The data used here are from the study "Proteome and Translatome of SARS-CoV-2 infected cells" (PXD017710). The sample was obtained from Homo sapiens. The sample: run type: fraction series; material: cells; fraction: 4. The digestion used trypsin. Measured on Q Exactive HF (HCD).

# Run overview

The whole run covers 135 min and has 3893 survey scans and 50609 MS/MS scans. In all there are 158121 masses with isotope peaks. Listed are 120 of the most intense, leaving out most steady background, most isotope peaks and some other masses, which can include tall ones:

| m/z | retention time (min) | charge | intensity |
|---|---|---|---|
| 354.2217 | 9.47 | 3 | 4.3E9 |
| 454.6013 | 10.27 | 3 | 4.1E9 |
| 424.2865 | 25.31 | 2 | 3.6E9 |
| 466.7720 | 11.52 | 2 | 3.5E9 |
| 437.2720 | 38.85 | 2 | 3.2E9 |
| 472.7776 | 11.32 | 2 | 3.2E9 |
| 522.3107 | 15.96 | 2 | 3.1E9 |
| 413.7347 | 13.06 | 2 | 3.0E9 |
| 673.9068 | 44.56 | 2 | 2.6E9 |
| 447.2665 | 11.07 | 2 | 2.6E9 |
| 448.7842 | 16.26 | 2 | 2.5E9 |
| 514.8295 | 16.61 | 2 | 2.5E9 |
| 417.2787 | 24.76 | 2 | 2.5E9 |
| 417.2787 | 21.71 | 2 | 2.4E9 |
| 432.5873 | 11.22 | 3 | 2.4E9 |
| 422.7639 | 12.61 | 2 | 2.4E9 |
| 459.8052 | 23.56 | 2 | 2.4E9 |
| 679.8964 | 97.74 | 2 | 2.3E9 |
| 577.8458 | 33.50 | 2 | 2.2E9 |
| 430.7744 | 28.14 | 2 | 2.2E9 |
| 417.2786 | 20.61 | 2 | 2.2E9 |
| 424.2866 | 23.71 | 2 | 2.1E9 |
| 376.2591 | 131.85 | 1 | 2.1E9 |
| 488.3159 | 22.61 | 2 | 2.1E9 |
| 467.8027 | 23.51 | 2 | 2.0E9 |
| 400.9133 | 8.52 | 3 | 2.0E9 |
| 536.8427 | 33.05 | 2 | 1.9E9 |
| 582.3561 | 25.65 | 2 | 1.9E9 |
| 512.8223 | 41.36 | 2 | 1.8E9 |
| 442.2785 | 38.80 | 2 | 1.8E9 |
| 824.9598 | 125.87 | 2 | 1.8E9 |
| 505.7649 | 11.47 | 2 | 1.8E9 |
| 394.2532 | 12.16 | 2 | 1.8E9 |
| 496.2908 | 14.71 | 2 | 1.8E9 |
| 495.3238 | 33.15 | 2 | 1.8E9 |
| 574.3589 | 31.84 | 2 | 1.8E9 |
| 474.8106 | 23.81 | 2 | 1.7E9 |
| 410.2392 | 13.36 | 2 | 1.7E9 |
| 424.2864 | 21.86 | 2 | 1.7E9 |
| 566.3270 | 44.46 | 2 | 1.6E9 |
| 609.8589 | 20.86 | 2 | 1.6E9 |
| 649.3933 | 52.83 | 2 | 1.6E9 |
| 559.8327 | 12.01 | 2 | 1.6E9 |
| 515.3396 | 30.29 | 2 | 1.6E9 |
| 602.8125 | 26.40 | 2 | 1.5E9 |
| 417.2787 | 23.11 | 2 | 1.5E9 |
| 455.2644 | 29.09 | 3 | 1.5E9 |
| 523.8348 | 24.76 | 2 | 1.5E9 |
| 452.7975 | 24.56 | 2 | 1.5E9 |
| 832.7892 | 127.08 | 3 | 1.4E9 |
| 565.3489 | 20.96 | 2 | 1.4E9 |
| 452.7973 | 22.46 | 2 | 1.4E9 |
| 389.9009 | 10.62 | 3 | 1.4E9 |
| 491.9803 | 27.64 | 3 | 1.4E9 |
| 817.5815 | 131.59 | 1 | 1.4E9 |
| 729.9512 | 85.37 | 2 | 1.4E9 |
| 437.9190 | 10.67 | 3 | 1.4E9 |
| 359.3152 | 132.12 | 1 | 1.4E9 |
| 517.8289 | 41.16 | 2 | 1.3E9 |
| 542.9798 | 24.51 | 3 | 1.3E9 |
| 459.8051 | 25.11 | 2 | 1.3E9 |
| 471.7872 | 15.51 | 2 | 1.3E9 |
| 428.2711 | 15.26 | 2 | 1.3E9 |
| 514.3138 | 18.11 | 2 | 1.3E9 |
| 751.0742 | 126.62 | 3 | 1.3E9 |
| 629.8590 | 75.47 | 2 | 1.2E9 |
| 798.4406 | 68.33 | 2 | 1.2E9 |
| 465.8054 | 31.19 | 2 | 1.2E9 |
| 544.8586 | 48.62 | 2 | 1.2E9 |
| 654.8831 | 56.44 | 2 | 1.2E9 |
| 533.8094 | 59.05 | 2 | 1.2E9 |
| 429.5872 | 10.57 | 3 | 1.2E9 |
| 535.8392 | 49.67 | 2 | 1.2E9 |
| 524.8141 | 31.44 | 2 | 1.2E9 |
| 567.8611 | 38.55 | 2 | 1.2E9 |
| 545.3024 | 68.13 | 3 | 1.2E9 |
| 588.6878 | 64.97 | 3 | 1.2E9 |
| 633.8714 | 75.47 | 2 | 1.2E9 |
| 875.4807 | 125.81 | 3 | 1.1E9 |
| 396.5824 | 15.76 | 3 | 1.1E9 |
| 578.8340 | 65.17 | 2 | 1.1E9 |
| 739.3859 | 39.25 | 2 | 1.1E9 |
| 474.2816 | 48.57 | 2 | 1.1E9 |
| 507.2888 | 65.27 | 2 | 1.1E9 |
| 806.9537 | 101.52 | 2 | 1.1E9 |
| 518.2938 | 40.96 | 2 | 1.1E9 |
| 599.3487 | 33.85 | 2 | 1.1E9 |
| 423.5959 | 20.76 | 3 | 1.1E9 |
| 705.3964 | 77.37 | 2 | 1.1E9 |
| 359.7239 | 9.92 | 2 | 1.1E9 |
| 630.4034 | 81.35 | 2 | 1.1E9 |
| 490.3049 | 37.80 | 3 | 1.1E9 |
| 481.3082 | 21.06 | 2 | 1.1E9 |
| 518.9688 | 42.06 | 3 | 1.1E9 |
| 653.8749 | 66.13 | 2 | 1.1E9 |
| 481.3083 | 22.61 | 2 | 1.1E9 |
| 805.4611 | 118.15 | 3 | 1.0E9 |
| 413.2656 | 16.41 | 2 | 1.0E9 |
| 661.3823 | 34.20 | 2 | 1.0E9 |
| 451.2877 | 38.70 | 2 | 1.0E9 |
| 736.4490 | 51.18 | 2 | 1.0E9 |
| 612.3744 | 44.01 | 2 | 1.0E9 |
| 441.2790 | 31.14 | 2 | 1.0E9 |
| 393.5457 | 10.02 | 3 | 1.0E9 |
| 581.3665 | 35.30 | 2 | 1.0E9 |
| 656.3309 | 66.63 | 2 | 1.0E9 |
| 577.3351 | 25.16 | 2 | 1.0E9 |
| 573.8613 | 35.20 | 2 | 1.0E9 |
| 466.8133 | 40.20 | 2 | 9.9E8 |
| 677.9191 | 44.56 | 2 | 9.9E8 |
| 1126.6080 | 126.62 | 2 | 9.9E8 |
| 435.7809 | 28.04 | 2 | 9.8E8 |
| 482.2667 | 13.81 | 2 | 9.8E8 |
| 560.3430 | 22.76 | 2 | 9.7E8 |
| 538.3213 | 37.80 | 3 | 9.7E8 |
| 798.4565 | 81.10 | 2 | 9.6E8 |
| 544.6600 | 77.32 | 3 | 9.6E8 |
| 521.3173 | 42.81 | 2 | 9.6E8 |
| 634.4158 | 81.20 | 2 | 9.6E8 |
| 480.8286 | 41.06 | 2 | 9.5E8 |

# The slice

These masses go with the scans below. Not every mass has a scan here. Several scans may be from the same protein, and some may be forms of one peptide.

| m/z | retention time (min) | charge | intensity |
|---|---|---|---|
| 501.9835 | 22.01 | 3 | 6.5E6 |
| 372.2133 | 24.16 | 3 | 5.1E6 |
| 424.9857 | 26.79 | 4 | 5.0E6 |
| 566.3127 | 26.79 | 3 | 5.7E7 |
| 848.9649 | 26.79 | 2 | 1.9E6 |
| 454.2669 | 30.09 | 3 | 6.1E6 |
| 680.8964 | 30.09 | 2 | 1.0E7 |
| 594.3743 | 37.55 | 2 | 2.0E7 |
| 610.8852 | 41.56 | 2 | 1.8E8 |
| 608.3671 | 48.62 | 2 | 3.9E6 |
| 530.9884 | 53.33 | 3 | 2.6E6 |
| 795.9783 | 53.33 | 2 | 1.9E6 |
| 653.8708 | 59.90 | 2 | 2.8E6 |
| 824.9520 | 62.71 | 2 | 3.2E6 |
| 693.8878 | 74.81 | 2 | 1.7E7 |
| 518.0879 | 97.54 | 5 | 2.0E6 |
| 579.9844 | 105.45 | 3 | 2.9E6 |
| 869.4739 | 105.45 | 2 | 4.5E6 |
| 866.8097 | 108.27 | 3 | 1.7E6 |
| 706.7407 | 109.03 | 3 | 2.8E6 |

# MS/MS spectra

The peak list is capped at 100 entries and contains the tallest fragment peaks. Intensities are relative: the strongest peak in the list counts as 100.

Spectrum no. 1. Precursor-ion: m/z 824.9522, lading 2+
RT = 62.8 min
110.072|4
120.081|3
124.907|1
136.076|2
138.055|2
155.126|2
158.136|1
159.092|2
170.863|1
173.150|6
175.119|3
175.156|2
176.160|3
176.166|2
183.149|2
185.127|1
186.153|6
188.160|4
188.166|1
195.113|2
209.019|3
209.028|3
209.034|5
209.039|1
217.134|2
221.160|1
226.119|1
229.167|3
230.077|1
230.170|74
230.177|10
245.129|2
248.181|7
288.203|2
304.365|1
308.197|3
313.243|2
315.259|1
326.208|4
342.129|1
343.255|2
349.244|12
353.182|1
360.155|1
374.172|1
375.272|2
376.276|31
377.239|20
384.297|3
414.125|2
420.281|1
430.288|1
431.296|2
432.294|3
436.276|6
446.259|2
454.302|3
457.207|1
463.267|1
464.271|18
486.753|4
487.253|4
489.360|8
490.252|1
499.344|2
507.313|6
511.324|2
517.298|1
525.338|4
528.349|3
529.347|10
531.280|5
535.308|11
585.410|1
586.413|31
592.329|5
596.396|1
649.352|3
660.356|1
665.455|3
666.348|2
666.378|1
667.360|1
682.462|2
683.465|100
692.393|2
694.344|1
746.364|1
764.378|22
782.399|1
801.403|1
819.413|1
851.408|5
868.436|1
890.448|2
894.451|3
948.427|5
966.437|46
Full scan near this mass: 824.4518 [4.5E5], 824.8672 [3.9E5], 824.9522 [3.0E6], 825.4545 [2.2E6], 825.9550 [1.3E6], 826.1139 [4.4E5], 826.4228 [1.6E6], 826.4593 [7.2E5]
Peak annotations: y1 +K(tmt) (376.28), y2 +L (489.36), y3 +P (586.41), y4 +P (683.47), b1 +(tmt)-F (377.24), b2 +S (464.27), b3 +A (535.31), b4 +G (592.33), b5 +G (649.35), b6 +D (764.38), b7 +S (851.41), b8 +D (966.44), y4-H2O (665.46), b2-H2O (446.26), b3-H2O (517.30), b6-H2O (746.36), b8-H2O (948.43), a1 (349.24), a2 (436.28), a3 (507.31), internal PP (195.11), internal GGD (230.08), internal PPL (308.20), Imm-F (120.08), cleaved tag (230.17)
Rank 1: (tmt)-FSAGGDSDPPLK(tmt) (confidence 99%)

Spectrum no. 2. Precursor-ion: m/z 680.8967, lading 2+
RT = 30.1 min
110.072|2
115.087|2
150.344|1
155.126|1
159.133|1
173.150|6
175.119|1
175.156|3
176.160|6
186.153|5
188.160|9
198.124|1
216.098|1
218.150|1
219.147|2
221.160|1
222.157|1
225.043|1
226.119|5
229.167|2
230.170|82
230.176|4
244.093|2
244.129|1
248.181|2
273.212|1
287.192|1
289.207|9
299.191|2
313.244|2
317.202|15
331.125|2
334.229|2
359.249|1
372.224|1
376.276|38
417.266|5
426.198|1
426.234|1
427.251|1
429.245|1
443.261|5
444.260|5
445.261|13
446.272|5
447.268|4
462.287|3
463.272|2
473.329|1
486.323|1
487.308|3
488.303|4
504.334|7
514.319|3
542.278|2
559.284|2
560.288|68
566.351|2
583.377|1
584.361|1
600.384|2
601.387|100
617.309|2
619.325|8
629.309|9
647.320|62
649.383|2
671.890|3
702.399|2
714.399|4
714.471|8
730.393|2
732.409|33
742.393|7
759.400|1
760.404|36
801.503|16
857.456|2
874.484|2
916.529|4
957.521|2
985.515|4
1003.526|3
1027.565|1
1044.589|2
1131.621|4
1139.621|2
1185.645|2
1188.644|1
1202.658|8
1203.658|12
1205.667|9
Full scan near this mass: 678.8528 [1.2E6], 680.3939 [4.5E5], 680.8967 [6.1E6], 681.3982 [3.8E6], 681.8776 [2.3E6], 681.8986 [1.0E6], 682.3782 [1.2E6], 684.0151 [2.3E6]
Peak annotations: y1 +K(tmt) (376.28), y2 +Q (504.33), y3 +P (601.39), y4 +L (714.47), y5 +S (801.50), y6 +D (916.53), y7 +Q (1044.59), b1 +(tmt)-S (317.20), b2 +Q (445.26), b3 +D (560.29), b4 +S (647.32), b5 +L (760.40), b6 +P (857.46), b7 +Q (985.52), y1-NH3 (359.25), y2-H2O (486.32), y2-NH3 (487.31), y3-H2O (583.38), y3-NH3 (584.36), y7-NH3 (1027.57), b2-H2O (427.25), b3-H2O (542.28), b4-H2O (629.31), b5-H2O (742.39), a1 (289.21), a2 (417.27), a4 (619.33), a5 (732.41), a7 (957.52), precursor-H2O 2+ (671.89), internal PQ-CO (198.12), internal QD-CO (216.10), internal PQ (226.12), internal QD (244.09), internal QDS (331.13), internal SLPQ (426.23), cleaved tag (230.17)
Rank 1: (tmt)-SQDSLPQK(tmt) (confidence 99%)

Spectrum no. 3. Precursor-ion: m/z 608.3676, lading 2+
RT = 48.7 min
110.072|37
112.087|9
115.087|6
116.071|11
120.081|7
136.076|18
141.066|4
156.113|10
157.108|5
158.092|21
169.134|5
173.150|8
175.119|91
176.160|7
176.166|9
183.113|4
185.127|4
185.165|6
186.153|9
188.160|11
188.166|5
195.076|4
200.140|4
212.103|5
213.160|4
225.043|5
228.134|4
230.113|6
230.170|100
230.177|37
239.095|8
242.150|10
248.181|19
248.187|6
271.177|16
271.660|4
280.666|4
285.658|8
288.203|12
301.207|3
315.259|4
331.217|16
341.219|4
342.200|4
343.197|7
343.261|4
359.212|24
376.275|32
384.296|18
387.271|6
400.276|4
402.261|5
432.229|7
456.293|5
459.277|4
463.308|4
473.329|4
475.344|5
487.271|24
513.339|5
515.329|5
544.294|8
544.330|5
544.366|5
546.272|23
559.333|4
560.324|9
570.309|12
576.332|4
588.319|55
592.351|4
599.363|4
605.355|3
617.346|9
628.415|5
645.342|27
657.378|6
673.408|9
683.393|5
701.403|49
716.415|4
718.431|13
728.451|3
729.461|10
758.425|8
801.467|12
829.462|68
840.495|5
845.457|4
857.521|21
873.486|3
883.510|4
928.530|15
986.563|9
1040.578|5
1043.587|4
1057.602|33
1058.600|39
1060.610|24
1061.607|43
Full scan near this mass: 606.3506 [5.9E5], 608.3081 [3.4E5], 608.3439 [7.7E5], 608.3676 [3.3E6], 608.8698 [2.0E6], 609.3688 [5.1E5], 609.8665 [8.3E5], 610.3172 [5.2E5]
Peak annotations: y1 +R (175.12), y2 +L (288.20), y3 +V (387.27), y4 +Q (515.33), y5 +L (628.42), y6 +T (729.46), y7 +Q (857.52), b1 +(tmt)-E (359.21), b2 +Q (487.27), b3 +T (588.32), b4 +L (701.40), b5 +Q (829.46), b6 +V (928.53), y1-H2O (157.11), y1-NH3 (158.09), y2-NH3 (271.18), y7-NH3 (840.50), b3-H2O (570.31), b4-H2O (683.39), a1 (331.22), a2 (459.28), a3 (560.32), a4 (673.41), a5 (801.47), precursor-H2O 2+ (599.36), internal LQV (341.22), internal QTL (343.20), Imm-R-NH3 (112.09), cleaved tag (230.17)
Rank 1: (tmt)-EQTLQVLR (confidence 99%)

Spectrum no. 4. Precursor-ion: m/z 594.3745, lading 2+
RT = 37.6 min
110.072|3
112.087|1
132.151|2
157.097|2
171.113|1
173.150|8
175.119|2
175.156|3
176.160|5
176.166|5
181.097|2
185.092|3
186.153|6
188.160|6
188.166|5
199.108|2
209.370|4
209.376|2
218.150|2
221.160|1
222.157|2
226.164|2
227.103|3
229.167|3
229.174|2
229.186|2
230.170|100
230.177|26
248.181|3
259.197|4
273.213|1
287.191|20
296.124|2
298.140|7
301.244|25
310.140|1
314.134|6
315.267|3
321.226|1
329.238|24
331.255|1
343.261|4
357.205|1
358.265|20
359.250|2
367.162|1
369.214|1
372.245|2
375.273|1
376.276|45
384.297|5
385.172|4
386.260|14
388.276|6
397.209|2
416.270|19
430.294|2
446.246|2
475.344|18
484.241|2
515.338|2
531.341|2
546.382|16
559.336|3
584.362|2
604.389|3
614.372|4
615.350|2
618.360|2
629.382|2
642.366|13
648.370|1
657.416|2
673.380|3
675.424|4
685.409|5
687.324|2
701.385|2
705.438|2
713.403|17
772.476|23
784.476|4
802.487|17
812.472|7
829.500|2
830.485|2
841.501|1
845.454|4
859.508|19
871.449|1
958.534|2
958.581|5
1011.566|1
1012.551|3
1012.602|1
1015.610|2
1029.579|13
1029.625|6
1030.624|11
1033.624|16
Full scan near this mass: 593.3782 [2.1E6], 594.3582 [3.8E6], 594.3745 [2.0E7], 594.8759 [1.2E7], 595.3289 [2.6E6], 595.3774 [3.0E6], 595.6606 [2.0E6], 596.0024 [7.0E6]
Peak annotations: y1 +K(tmt) (376.28), y2 +V (475.34), y3 +A (546.38), y4 +E (675.42), y5 +P (772.48), y6 +S (859.51), b1 +(tmt)-V (329.24), b2 +S (416.27), b4 +PE (642.37), b5 +A (713.40), b6 +V (812.47), y1-H2O (358.27), y1-NH3 (359.25), y4-H2O (657.42), y6-H2O (841.50), a1 (301.24), a2 (388.28), a4 (614.37), a5 (685.41), a6 (784.48), internal SPE-H2O (296.12), internal PEA (298.14), internal SPE (314.13), internal SPEA (385.17), internal PEAV (397.21), cleaved tag (230.17)
Rank 1: (tmt)-VSPEAVK(tmt) (confidence 85%)

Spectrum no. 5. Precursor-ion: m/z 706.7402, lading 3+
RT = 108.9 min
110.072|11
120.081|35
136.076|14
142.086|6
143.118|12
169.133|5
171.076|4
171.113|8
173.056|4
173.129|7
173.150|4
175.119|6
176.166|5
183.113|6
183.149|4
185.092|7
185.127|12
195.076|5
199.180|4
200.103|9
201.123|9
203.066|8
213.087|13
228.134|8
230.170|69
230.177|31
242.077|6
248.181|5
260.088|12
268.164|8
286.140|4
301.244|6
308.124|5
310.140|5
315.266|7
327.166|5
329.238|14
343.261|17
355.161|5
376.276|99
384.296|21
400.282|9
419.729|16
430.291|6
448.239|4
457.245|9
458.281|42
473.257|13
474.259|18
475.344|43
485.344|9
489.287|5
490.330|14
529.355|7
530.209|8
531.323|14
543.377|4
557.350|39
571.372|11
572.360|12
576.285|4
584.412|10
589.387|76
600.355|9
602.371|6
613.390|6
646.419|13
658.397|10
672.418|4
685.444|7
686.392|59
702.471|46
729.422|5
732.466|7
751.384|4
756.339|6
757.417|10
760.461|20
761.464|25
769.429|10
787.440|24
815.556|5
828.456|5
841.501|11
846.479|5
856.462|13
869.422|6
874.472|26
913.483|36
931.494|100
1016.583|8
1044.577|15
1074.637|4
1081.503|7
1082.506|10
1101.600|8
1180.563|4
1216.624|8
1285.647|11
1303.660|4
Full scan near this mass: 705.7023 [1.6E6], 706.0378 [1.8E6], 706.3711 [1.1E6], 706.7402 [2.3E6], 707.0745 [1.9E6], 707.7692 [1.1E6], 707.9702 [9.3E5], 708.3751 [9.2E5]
Peak annotations: y1 +K(tmt) (376.28), y2 +V (475.34), y3 +N (589.39), y4 +L (702.47), y5 +L (815.56), y8 +GDS (1074.64), b1 +(tmt)-V (329.24), b2 +E (458.28), b3 +V (557.35), b4 +E (686.39), b5 +T (787.44), b6 +S (874.47), b7 +G (931.49), b8 +I (1044.58), b9 +G (1101.60), b10 +D (1216.62), b11 +S (1303.66), y3-NH3 (572.36), y4-NH3 (685.44), b5-H2O (769.43), b6-H2O (856.46), b7-H2O (913.48), b11-H2O (1285.65), a1 (301.24), a2 (430.29), a3 (529.36), a4 (658.40), a6 (846.48), a8 (1016.58), internal GI-CO (143.12), internal GI (171.11), internal GD (173.06), internal SL-CO (173.13), internal SL-H2O (183.11), internal SL (201.12), internal DS (203.07), internal LN (228.13), internal GDS-H2O (242.08), internal GDS (260.09), internal IGD (286.14), cleaved tag (230.17)
Rank 1: (tmt)-VEVETSGIGDSLLNVK(tmt) (confidence 99%)

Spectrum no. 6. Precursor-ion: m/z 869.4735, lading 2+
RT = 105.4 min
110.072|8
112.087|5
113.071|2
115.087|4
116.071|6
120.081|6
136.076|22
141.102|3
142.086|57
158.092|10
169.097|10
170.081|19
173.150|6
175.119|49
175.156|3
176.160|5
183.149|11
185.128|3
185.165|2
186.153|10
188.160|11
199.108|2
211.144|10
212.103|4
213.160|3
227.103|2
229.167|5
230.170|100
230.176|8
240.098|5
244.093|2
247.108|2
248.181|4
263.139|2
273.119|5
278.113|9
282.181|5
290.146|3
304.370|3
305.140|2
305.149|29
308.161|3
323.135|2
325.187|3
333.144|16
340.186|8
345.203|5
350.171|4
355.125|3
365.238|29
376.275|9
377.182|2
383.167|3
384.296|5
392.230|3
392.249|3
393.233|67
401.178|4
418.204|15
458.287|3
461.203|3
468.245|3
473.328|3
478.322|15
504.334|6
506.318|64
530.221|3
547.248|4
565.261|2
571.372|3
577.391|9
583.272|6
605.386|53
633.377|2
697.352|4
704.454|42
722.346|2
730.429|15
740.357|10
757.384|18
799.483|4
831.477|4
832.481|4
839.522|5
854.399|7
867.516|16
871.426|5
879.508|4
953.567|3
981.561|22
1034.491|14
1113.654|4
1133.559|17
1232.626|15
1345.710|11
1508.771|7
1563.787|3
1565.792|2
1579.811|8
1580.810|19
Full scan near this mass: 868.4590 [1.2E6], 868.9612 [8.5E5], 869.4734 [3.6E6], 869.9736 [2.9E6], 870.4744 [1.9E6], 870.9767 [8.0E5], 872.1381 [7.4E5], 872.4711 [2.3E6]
Peak annotations: y1 +R (175.12), y2 +D (290.15), y3 +Q (418.20), y4 +E (547.25), y6 +PL (757.38), y7 +N (871.43), y8 +Y (1034.49), y9 +V (1133.56), y10 +V (1232.63), y11 +L (1345.71), b1 +(tmt)-Y (393.23), b2 +L (506.32), b3 +V (605.39), b4 +V (704.45), b5 +Y (867.52), b6 +N (981.56), y1-NH3 (158.09), y2-NH3 (273.12), y3-NH3 (401.18), y4-NH3 (530.22), y6-NH3 (740.36), y7-NH3 (854.40), a1 (365.24), a2 (478.32), a3 (577.39), a5 (839.52), a6 (953.57), internal PL-CO (183.15), internal LV-CO (185.17), internal PL (211.14), internal NP (212.10), internal LV (213.16), internal QD (244.09), internal VY (263.14), internal YN (278.11), internal NPL (325.19), internal PLE (340.19), internal VYN (377.18), internal PLEQ (468.25), internal PLEQD (583.27), Imm-R-NH3 (112.09), Imm-Y (136.08), cleaved tag (230.17)
Rank 1: (tmt)-YLVVYNPLEQDR (confidence 99%)

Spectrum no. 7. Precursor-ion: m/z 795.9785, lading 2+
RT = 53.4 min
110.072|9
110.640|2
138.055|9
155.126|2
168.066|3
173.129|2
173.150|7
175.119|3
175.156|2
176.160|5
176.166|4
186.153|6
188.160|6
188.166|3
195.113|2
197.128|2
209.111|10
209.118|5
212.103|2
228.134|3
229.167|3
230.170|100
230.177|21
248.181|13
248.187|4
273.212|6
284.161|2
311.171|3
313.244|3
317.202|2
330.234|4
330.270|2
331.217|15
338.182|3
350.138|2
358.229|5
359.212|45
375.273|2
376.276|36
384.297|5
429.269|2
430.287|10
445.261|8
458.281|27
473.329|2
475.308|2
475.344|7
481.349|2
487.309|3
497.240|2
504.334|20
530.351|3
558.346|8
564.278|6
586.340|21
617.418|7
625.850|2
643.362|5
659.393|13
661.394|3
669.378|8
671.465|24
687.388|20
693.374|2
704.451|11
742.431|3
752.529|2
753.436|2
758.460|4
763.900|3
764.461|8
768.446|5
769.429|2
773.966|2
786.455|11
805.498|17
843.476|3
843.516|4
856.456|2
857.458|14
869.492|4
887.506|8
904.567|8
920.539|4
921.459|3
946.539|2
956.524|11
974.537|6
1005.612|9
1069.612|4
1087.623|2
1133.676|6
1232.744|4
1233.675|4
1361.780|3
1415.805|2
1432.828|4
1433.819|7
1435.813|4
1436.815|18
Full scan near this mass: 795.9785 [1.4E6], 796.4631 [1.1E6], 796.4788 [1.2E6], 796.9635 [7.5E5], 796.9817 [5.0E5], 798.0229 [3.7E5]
Peak annotations: y1 +K(tmt) (376.28), y2 +Q (504.33), y3 +I (617.42), y4 +S (704.45), y5 +T (805.50), y6 +V (904.57), y7 +T (1005.61), y8 +Q (1133.68), y9 +V (1232.74), b1 +(tmt)-E (359.21), b2 +V (458.28), b3 +Q (586.34), b4 +T (687.39), b5 +V (786.46), b6 +T (887.51), b7 +S (974.54), b8 +I (1087.62), y2-NH3 (487.31), b4-H2O (669.38), b5-H2O (768.45), b5-NH3 (769.43), b6-H2O (869.49), b7-H2O (956.52), b8-H2O (1069.61), a1 (331.22), a2 (430.29), a3 (558.35), a4 (659.39), a5 (758.46), a7 (946.54), internal VQ (228.13), cleaved tag (230.17)
Rank 1: (tmt)-EVQTVTSIQK(tmt) (confidence 99%)

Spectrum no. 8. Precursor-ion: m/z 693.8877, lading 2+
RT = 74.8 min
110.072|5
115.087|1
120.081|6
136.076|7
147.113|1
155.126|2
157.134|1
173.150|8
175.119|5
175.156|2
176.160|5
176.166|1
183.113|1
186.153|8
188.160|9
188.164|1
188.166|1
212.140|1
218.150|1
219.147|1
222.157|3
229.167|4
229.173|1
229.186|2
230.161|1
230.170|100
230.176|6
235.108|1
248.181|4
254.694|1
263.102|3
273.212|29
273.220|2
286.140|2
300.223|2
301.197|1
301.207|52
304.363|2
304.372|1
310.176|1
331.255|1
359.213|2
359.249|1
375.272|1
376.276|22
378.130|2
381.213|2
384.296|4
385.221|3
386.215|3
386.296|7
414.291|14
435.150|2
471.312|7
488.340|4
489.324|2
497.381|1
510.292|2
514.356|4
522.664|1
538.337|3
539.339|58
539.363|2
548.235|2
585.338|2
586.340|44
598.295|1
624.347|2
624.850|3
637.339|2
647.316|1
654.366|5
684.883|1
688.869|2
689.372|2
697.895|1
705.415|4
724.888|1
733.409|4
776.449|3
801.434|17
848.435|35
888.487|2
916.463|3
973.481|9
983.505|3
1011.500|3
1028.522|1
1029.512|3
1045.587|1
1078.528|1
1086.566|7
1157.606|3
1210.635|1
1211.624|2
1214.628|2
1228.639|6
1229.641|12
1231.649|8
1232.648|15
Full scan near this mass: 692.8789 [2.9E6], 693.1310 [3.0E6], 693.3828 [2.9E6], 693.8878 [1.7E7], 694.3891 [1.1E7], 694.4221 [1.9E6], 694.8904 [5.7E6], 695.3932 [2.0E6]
Peak annotations: y1 +K(tmt) (376.28), y2 +Y (539.34), y3 +D (654.37), y4 +F (801.43), y5 +D (916.46), y6 +G (973.48), y7 +L (1086.57), b1 +(tmt)-A (301.21), b2 +L (414.29), b3 +G (471.31), b4 +D (586.34), b5 +F (733.41), b6 +D (848.44), b7 +Y (1011.50), y1-NH3 (359.25), y3-NH3 (637.34), a1 (273.21), a2 (386.30), a5 (705.42), a7 (983.51), precursor-H2O 2+ (684.88), internal DF-CO (235.11), internal DF (263.10), internal LGD (286.14), internal DFD (378.13), internal GDFD (435.15), Imm-F (120.08), Imm-Y (136.08), cleaved tag (230.17)
Rank 1: (tmt)-ALGDFDYK(tmt) (confidence 99%)

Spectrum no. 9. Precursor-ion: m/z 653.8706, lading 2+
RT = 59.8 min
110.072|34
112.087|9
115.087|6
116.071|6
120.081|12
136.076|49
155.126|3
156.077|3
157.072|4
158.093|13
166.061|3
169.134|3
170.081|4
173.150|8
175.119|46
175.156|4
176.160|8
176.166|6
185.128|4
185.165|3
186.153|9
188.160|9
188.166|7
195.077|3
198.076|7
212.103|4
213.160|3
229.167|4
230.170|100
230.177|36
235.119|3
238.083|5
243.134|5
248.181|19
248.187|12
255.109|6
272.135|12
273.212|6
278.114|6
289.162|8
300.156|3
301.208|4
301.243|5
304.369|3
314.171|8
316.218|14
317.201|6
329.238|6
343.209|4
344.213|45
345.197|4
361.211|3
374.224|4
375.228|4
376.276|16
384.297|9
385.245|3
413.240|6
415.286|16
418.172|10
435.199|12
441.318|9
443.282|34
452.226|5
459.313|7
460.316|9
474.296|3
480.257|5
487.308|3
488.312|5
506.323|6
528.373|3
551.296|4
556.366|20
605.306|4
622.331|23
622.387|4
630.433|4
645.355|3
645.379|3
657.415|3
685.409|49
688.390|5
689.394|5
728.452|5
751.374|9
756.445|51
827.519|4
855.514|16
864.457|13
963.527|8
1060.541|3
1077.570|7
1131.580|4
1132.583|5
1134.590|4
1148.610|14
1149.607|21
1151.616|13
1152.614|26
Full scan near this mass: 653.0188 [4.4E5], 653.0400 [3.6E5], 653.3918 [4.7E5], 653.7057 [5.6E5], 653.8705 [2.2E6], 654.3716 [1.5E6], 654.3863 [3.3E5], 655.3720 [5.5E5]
Peak annotations: y1 +R (175.12), y2 +N (289.16), y3 +Y (452.23), y4 +V (551.30), y5 +A (622.33), y6 +E (751.37), y7 +I (864.46), y8 +V (963.53), b1 +(tmt)-N (344.21), b2 +V (443.28), b3 +I (556.37), b4 +E (685.41), b5 +A (756.45), b6 +V (855.51), y1-NH3 (158.09), y2-NH3 (272.14), y3-NH3 (435.20), y5-NH3 (605.31), a1 (316.22), a2 (415.29), a3 (528.37), a4 (657.42), a5 (728.45), a6 (827.52), precursor-NH3 2+ (645.36), internal VI-CO (185.17), internal VI (213.16), internal IE (243.13), internal YN (278.11), internal EAV (300.16), internal IEA (314.17), internal VIEA (413.24), Imm-R-NH3 (112.09), Imm-Y (136.08), cleaved tag (230.17)
Rank 1: (tmt)-NVIEAVYNR (confidence 99%)

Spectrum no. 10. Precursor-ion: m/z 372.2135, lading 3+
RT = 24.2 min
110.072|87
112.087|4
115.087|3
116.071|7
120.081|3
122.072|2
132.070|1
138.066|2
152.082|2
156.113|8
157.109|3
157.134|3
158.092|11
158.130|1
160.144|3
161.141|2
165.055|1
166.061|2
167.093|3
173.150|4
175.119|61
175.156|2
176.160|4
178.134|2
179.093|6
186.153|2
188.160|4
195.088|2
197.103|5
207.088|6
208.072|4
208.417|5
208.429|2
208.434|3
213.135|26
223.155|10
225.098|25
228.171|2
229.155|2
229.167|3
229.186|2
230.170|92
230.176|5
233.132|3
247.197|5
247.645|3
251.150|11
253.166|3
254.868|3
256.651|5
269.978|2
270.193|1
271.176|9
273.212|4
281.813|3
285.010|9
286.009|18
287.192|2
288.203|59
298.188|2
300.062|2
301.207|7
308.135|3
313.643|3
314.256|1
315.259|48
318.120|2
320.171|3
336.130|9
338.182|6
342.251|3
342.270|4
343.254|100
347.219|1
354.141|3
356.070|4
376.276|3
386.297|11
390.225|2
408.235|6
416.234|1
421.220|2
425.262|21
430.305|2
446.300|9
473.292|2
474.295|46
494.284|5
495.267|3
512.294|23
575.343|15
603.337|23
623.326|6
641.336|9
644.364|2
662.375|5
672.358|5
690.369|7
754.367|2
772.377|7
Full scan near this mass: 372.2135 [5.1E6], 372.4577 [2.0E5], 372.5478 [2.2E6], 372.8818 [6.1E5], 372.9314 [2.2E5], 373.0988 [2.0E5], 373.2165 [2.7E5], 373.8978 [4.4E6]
Peak annotations: y1 +R (175.12), y2 +L (288.20), y3 +H (425.26), y3 2+ (213.14), y4 +S (512.29), y4 2+ (256.65), y5 +E (641.34), y6 +M (772.38), b1 +(tmt)-I (343.25), b2 +M (474.30), b3 +E (603.34), b4 +S (690.37), y1-H2O (157.11), y1-NH3 (158.09), y2-H2O (270.19), y2-NH3 (271.18), y3-NH3 (408.24), y4-H2O (494.28), y4-NH3 (495.27), y4-H2O 2+ (247.65), y5-H2O (623.33), y6-H2O (754.37), b4-H2O (672.36), a1 (315.26), a2 (446.30), a3 (575.34), a4 (662.38), internal SH-CO (197.10), internal SH-H2O (207.09), internal HL-CO (223.16), internal SH (225.10), internal HL (251.15), internal SHL-H2O (320.17), internal ESH-H2O (336.13), internal SHL (338.18), internal ESH (354.14), Imm-H (110.07), Imm-R-NH3 (112.09), cleaved tag (230.17)
Rank 1: (tmt)-IMESHLR (confidence 99%)

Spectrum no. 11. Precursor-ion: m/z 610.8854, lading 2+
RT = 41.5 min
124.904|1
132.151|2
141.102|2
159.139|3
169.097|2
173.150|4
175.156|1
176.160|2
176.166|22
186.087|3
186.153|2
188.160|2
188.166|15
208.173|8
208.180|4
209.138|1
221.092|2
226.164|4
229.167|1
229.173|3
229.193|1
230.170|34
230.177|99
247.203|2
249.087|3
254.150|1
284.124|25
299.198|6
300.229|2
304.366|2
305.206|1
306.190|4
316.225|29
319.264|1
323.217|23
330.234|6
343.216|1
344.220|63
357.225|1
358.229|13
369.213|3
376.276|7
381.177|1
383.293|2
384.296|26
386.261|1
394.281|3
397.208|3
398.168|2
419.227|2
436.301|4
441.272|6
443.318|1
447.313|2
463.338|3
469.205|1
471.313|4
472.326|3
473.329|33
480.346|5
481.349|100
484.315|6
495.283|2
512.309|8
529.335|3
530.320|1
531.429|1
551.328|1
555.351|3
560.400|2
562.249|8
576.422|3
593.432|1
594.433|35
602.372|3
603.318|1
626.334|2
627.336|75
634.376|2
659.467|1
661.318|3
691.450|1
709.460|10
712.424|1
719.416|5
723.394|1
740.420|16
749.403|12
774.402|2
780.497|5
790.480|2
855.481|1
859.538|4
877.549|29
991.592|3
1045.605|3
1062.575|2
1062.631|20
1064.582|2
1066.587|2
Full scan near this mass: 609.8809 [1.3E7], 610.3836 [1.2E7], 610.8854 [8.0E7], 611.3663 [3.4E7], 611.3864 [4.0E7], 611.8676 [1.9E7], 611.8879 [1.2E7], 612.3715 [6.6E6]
Peak annotations: none
Rank 1: not identified

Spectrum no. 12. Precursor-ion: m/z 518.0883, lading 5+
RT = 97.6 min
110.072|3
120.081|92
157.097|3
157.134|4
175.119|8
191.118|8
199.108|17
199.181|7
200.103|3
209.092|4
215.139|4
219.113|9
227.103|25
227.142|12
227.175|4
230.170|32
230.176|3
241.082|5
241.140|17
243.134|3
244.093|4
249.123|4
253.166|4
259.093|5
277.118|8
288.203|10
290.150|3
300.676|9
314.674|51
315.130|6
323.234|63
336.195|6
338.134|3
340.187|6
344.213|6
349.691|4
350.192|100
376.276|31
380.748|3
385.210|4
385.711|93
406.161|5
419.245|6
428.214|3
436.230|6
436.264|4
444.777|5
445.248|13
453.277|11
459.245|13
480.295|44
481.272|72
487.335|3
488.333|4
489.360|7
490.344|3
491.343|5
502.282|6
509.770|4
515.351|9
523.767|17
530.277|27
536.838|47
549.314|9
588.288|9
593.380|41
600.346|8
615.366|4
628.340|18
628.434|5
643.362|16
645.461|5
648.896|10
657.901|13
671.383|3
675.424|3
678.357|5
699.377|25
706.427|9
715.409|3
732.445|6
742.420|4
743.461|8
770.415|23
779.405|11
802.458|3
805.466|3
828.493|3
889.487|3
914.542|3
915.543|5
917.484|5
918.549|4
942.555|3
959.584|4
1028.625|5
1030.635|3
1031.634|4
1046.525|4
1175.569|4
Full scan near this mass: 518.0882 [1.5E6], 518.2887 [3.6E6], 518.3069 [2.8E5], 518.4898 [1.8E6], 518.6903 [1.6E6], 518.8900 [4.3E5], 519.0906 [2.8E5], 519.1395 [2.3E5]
Peak annotations: y1 +K(tmt) (376.28), y3 +IR (645.46), y3 2+ (323.23), y4 2+ +D (380.75), y5 2+ +Q (444.78), y6 +A (959.58), y6 2+ (480.30), y7 2+ +L (536.84), y8 2+ +L (593.38), y9 2+ +E (657.90), y10 2+ +P (706.43), b2 +(tmt)-GG (344.21), b3 +H (481.27), b3 2+ (241.14), b4 +F (628.34), b4 2+ (314.67), b5 +A (699.38), b5 2+ (350.19), b6 +A (770.42), b6 2+ (385.71), b7 +F (917.48), b7 2+ (459.25), b8 +E (1046.53), b8 2+ (523.77), b9 +E (1175.57), b9 2+ (588.29), y2-NH3 (515.35), y3-NH3 (628.43), y4-NH3 (743.46), y5-NH3 2+ (436.26), y6-NH3 (942.56), y9-H2O 2+ (648.90), a3 (453.28), a4 (600.35), a5 (671.38), a6 (742.42), a7 (889.49), internal FA-CO (191.12), internal EP-CO (199.11), internal LL-CO (199.18), internal AQ (200.10), internal EP-H2O (209.09), internal EL-CO (215.14), internal FA (219.11), internal EP (227.10), internal LL (227.18), internal EE-H2O (241.08), internal EL (243.13), internal QD (244.09), internal FE-CO (249.12), internal EE (259.09), internal FE (277.12), internal FAA (290.15), internal AQD (315.13), internal PEL (340.19), internal FEE (406.16), internal LAQD (428.21), Imm-H (110.07), Imm-F (120.08), cleaved tag (230.17)
Rank 1: (tmt)-GGHFAAFEEPELLAQDIRK(tmt) (confidence 99%)

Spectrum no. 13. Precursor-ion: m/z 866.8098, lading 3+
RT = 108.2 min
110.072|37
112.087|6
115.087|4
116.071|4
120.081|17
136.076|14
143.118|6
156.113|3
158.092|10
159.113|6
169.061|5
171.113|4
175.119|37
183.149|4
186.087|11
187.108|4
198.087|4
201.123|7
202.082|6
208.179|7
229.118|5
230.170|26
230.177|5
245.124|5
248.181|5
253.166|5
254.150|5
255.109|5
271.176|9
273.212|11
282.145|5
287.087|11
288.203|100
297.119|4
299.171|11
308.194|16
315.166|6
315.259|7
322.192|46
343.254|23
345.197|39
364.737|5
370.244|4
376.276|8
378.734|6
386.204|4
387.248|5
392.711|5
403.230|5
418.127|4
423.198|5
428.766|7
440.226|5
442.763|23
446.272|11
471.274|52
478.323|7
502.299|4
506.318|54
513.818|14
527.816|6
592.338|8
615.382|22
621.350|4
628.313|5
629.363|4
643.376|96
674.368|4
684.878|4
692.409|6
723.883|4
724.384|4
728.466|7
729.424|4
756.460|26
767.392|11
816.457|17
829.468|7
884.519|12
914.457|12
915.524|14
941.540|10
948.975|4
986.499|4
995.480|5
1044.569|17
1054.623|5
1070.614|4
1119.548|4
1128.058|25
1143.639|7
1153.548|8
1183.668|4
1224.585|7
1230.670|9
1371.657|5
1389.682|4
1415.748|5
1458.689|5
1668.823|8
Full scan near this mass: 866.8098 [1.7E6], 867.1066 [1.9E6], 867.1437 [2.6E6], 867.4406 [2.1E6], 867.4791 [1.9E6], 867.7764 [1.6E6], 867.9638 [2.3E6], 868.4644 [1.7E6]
Peak annotations: y1 +R (175.12), y2 +I (288.20), y3 +D (403.23), y4 +V (502.30), y5 +I (615.38), y5 2+ (308.19), y6 +N (729.42), y7 +S (816.46), y8 +V (915.52), y9 +E (1044.57), y10 +V (1143.64), y11 +S (1230.67), y13 +GQ (1415.75), b1 +(tmt)-L (343.25), b2 +Y (506.32), b3 +H (643.38), b3 2+ (322.19), b4 +I (756.46), b4 2+ (378.73), b5 +Q (884.52), b5 2+ (442.76), b6 +G (941.54), b6 2+ (471.27), b7 +I (1054.62), b7 2+ (527.82), b8 +E (1183.67), b8 2+ (592.34), b10 2+ +GQ (684.88), y1-NH3 (158.09), y2-NH3 (271.18), y3-NH3 (386.20), a1 (315.26), a2 (478.32), a4 (728.47), internal GI-CO (143.12), internal SV-CO (159.11), internal GI (171.11), internal QG (186.09), internal SV (187.11), internal VE-CO (201.12), internal SN (202.08), internal VE (229.12), internal IQG (299.17), internal QSV (315.17), Imm-H (110.07), Imm-R-NH3 (112.09), Imm-Y (136.08), cleaved tag (230.17)
Rank 1: (tmt)-LYHIQGIEGQSVEVSNIVDIR (confidence 99%)

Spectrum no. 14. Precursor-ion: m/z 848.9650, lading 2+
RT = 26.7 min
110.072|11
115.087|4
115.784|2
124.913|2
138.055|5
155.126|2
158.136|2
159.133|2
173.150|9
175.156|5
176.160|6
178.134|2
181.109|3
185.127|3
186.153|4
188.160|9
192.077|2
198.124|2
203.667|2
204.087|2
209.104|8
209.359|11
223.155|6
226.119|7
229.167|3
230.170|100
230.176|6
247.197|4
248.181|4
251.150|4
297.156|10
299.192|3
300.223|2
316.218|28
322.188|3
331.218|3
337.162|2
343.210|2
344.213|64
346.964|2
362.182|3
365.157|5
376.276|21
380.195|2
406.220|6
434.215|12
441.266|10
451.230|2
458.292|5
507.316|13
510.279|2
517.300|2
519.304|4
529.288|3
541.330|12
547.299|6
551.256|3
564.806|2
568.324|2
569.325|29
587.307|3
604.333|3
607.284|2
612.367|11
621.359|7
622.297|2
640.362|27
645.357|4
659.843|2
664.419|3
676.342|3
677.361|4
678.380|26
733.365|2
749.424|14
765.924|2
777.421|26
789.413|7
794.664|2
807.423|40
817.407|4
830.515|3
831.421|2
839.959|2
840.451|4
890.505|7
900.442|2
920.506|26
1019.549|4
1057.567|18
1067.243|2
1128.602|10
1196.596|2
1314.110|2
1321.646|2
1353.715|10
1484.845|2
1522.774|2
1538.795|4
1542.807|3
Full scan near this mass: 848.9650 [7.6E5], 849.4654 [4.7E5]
Peak annotations: y1 +K(tmt) (376.28), y2 +M (507.32), y3 +N (621.36), y4 +G (678.38), y5 +E (807.42), y6 +I (920.51), y7 +H (1057.57), y7 2+ (529.29), y8 +A (1128.60), y8 2+ (564.81), y10 +PQ (1353.72), y10 2+ (677.36), b1 +(tmt)-N (344.21), b2 +P (441.27), b3 +Q (569.33), b4 +A (640.36), b5 +H (777.42), b6 +I (890.51), b7 +E (1019.55), b7 2+ (510.28), b10 +GNM (1321.65), y3-NH3 (604.33), y5-H2O (789.41), a1 (316.22), a3 (541.33), a4 (612.37), a5 (749.42), precursor-H2O 2+ (839.96), precursor-NH3 2+ (840.45), internal AH-CO (181.11), internal PQ-CO (198.12), internal AH (209.10), internal HI-CO (223.16), internal PQ (226.12), internal HI (251.15), internal PQA (297.16), internal AHI (322.19), internal QAH (337.16), internal HIE-H2O (362.18), internal HIE (380.20), internal PQAH (434.22), internal AHIE (451.23), internal PQAHI (547.30), internal PQAHIE (676.34), Imm-H (110.07), cleaved tag (230.17)
Rank 1: (tmt)-NPQAHIEGNMK(tmt) (confidence 99%)

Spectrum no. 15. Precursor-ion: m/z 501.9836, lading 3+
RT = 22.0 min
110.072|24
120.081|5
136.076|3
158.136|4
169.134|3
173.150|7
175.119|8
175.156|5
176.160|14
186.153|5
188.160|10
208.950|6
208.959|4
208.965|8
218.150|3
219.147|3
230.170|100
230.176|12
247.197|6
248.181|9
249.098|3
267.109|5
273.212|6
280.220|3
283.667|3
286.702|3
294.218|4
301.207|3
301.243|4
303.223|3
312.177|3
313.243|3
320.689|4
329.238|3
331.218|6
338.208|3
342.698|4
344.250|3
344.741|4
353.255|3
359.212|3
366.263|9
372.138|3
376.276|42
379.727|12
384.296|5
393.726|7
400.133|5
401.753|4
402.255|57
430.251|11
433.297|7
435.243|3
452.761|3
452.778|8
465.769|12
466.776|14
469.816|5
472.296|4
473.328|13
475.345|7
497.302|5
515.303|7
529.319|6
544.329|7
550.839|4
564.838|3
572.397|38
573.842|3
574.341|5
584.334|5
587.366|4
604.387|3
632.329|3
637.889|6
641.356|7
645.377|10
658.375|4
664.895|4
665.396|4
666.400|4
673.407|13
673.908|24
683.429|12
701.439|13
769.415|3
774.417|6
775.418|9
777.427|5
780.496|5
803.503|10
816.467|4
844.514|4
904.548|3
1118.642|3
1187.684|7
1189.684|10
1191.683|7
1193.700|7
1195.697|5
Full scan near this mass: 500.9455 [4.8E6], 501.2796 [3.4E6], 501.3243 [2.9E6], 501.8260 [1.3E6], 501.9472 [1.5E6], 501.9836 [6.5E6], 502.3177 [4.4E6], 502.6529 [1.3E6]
Peak annotations: y1 +K(tmt) (376.28), y2 +V (475.35), y3 +P (572.40), y3 2+ (286.70), y4 +E (701.44), y5 +D (816.47), y6 2+ +K(tmt) (587.37), b1 +(tmt)-T (331.22), b2 2+ +K(tmt) (344.74), b3 +D (803.50), b3 2+ (402.26), b4 2+ +E (466.78), b5 2+ +P (515.30), b6 2+ +V (564.84), y4-H2O (683.43), a1 (303.22), cleaved tag (230.17)
Rank 1: (tmt)-TK(tmt)DEPVK(tmt) (confidence 99%)

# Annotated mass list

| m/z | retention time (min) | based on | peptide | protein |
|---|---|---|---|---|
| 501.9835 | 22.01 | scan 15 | (tmt)-TK(tmt)DEPVK(tmt) | NEMF |
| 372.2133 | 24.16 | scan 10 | (tmt)-IMESHLR | MAN2A1 |
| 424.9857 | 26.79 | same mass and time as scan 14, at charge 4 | (tmt)-NPQAHIEGNMK(tmt) | GMDS |
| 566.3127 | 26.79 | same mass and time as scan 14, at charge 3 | (tmt)-NPQAHIEGNMK(tmt) | GMDS |
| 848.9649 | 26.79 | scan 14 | (tmt)-NPQAHIEGNMK(tmt) | GMDS |
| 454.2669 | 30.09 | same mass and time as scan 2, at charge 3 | (tmt)-SQDSLPQK(tmt) | MAN2A1 |
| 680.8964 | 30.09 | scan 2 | (tmt)-SQDSLPQK(tmt) | MAN2A1 |
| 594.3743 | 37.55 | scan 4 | (tmt)-VSPEAVK(tmt) | PPM1A |
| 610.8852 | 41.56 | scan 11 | unknown | - |
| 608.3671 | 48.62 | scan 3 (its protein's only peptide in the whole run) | (tmt)-EQTLQVLR | ALG6 (rests on one peptide) |
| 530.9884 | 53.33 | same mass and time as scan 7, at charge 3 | (tmt)-EVQTVTSIQK(tmt) | NEMF |
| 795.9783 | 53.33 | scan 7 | (tmt)-EVQTVTSIQK(tmt) | NEMF |
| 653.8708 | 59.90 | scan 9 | (tmt)-NVIEAVYNR | PPM1A |
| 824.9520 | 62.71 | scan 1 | (tmt)-FSAGGDSDPPLK(tmt) | ZC3H11A |
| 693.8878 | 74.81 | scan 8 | (tmt)-ALGDFDYK(tmt) | PPM1A |
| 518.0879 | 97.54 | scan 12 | (tmt)-GGHFAAFEEPELLAQDIRK(tmt) | EPHX1 |
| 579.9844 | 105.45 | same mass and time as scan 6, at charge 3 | (tmt)-YLVVYNPLEQDR | MAN2A1 |
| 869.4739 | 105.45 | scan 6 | (tmt)-YLVVYNPLEQDR | MAN2A1 |
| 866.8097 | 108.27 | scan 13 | (tmt)-LYHIQGIEGQSVEVSNIVDIR | MAN2A1 |
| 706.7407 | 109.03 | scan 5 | (tmt)-VEVETSGIGDSLLNVK(tmt) | ZC3H11A |

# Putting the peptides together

- Scans 1 and 5: 2 peptides of Zinc finger CCCH domain-containing protein 11A (ZC3H11A, O75152). These scans cover residues 289-300 and 620-635 of its 810 residues.
- Scans 2, 6, 10 and 13: 4 peptides of Alpha-mannosidase 2 (MAN2A1, Q16706). These scans cover residues 520-526, 631-638, 649-660 and 851-871 of its 1144 residues.
- Scans 4, 8 and 9: 3 peptides of Protein phosphatase 1A (PPM1A, P35813). These scans cover residues 196-203, 297-303 and 356-364 of its 382 residues.
- Scans 7 and 15: 2 peptides of Ribosome quality control complex subunit NEMF (NEMF, O60524). These scans cover residues 511-520 and 917-923 of its 1076 residues.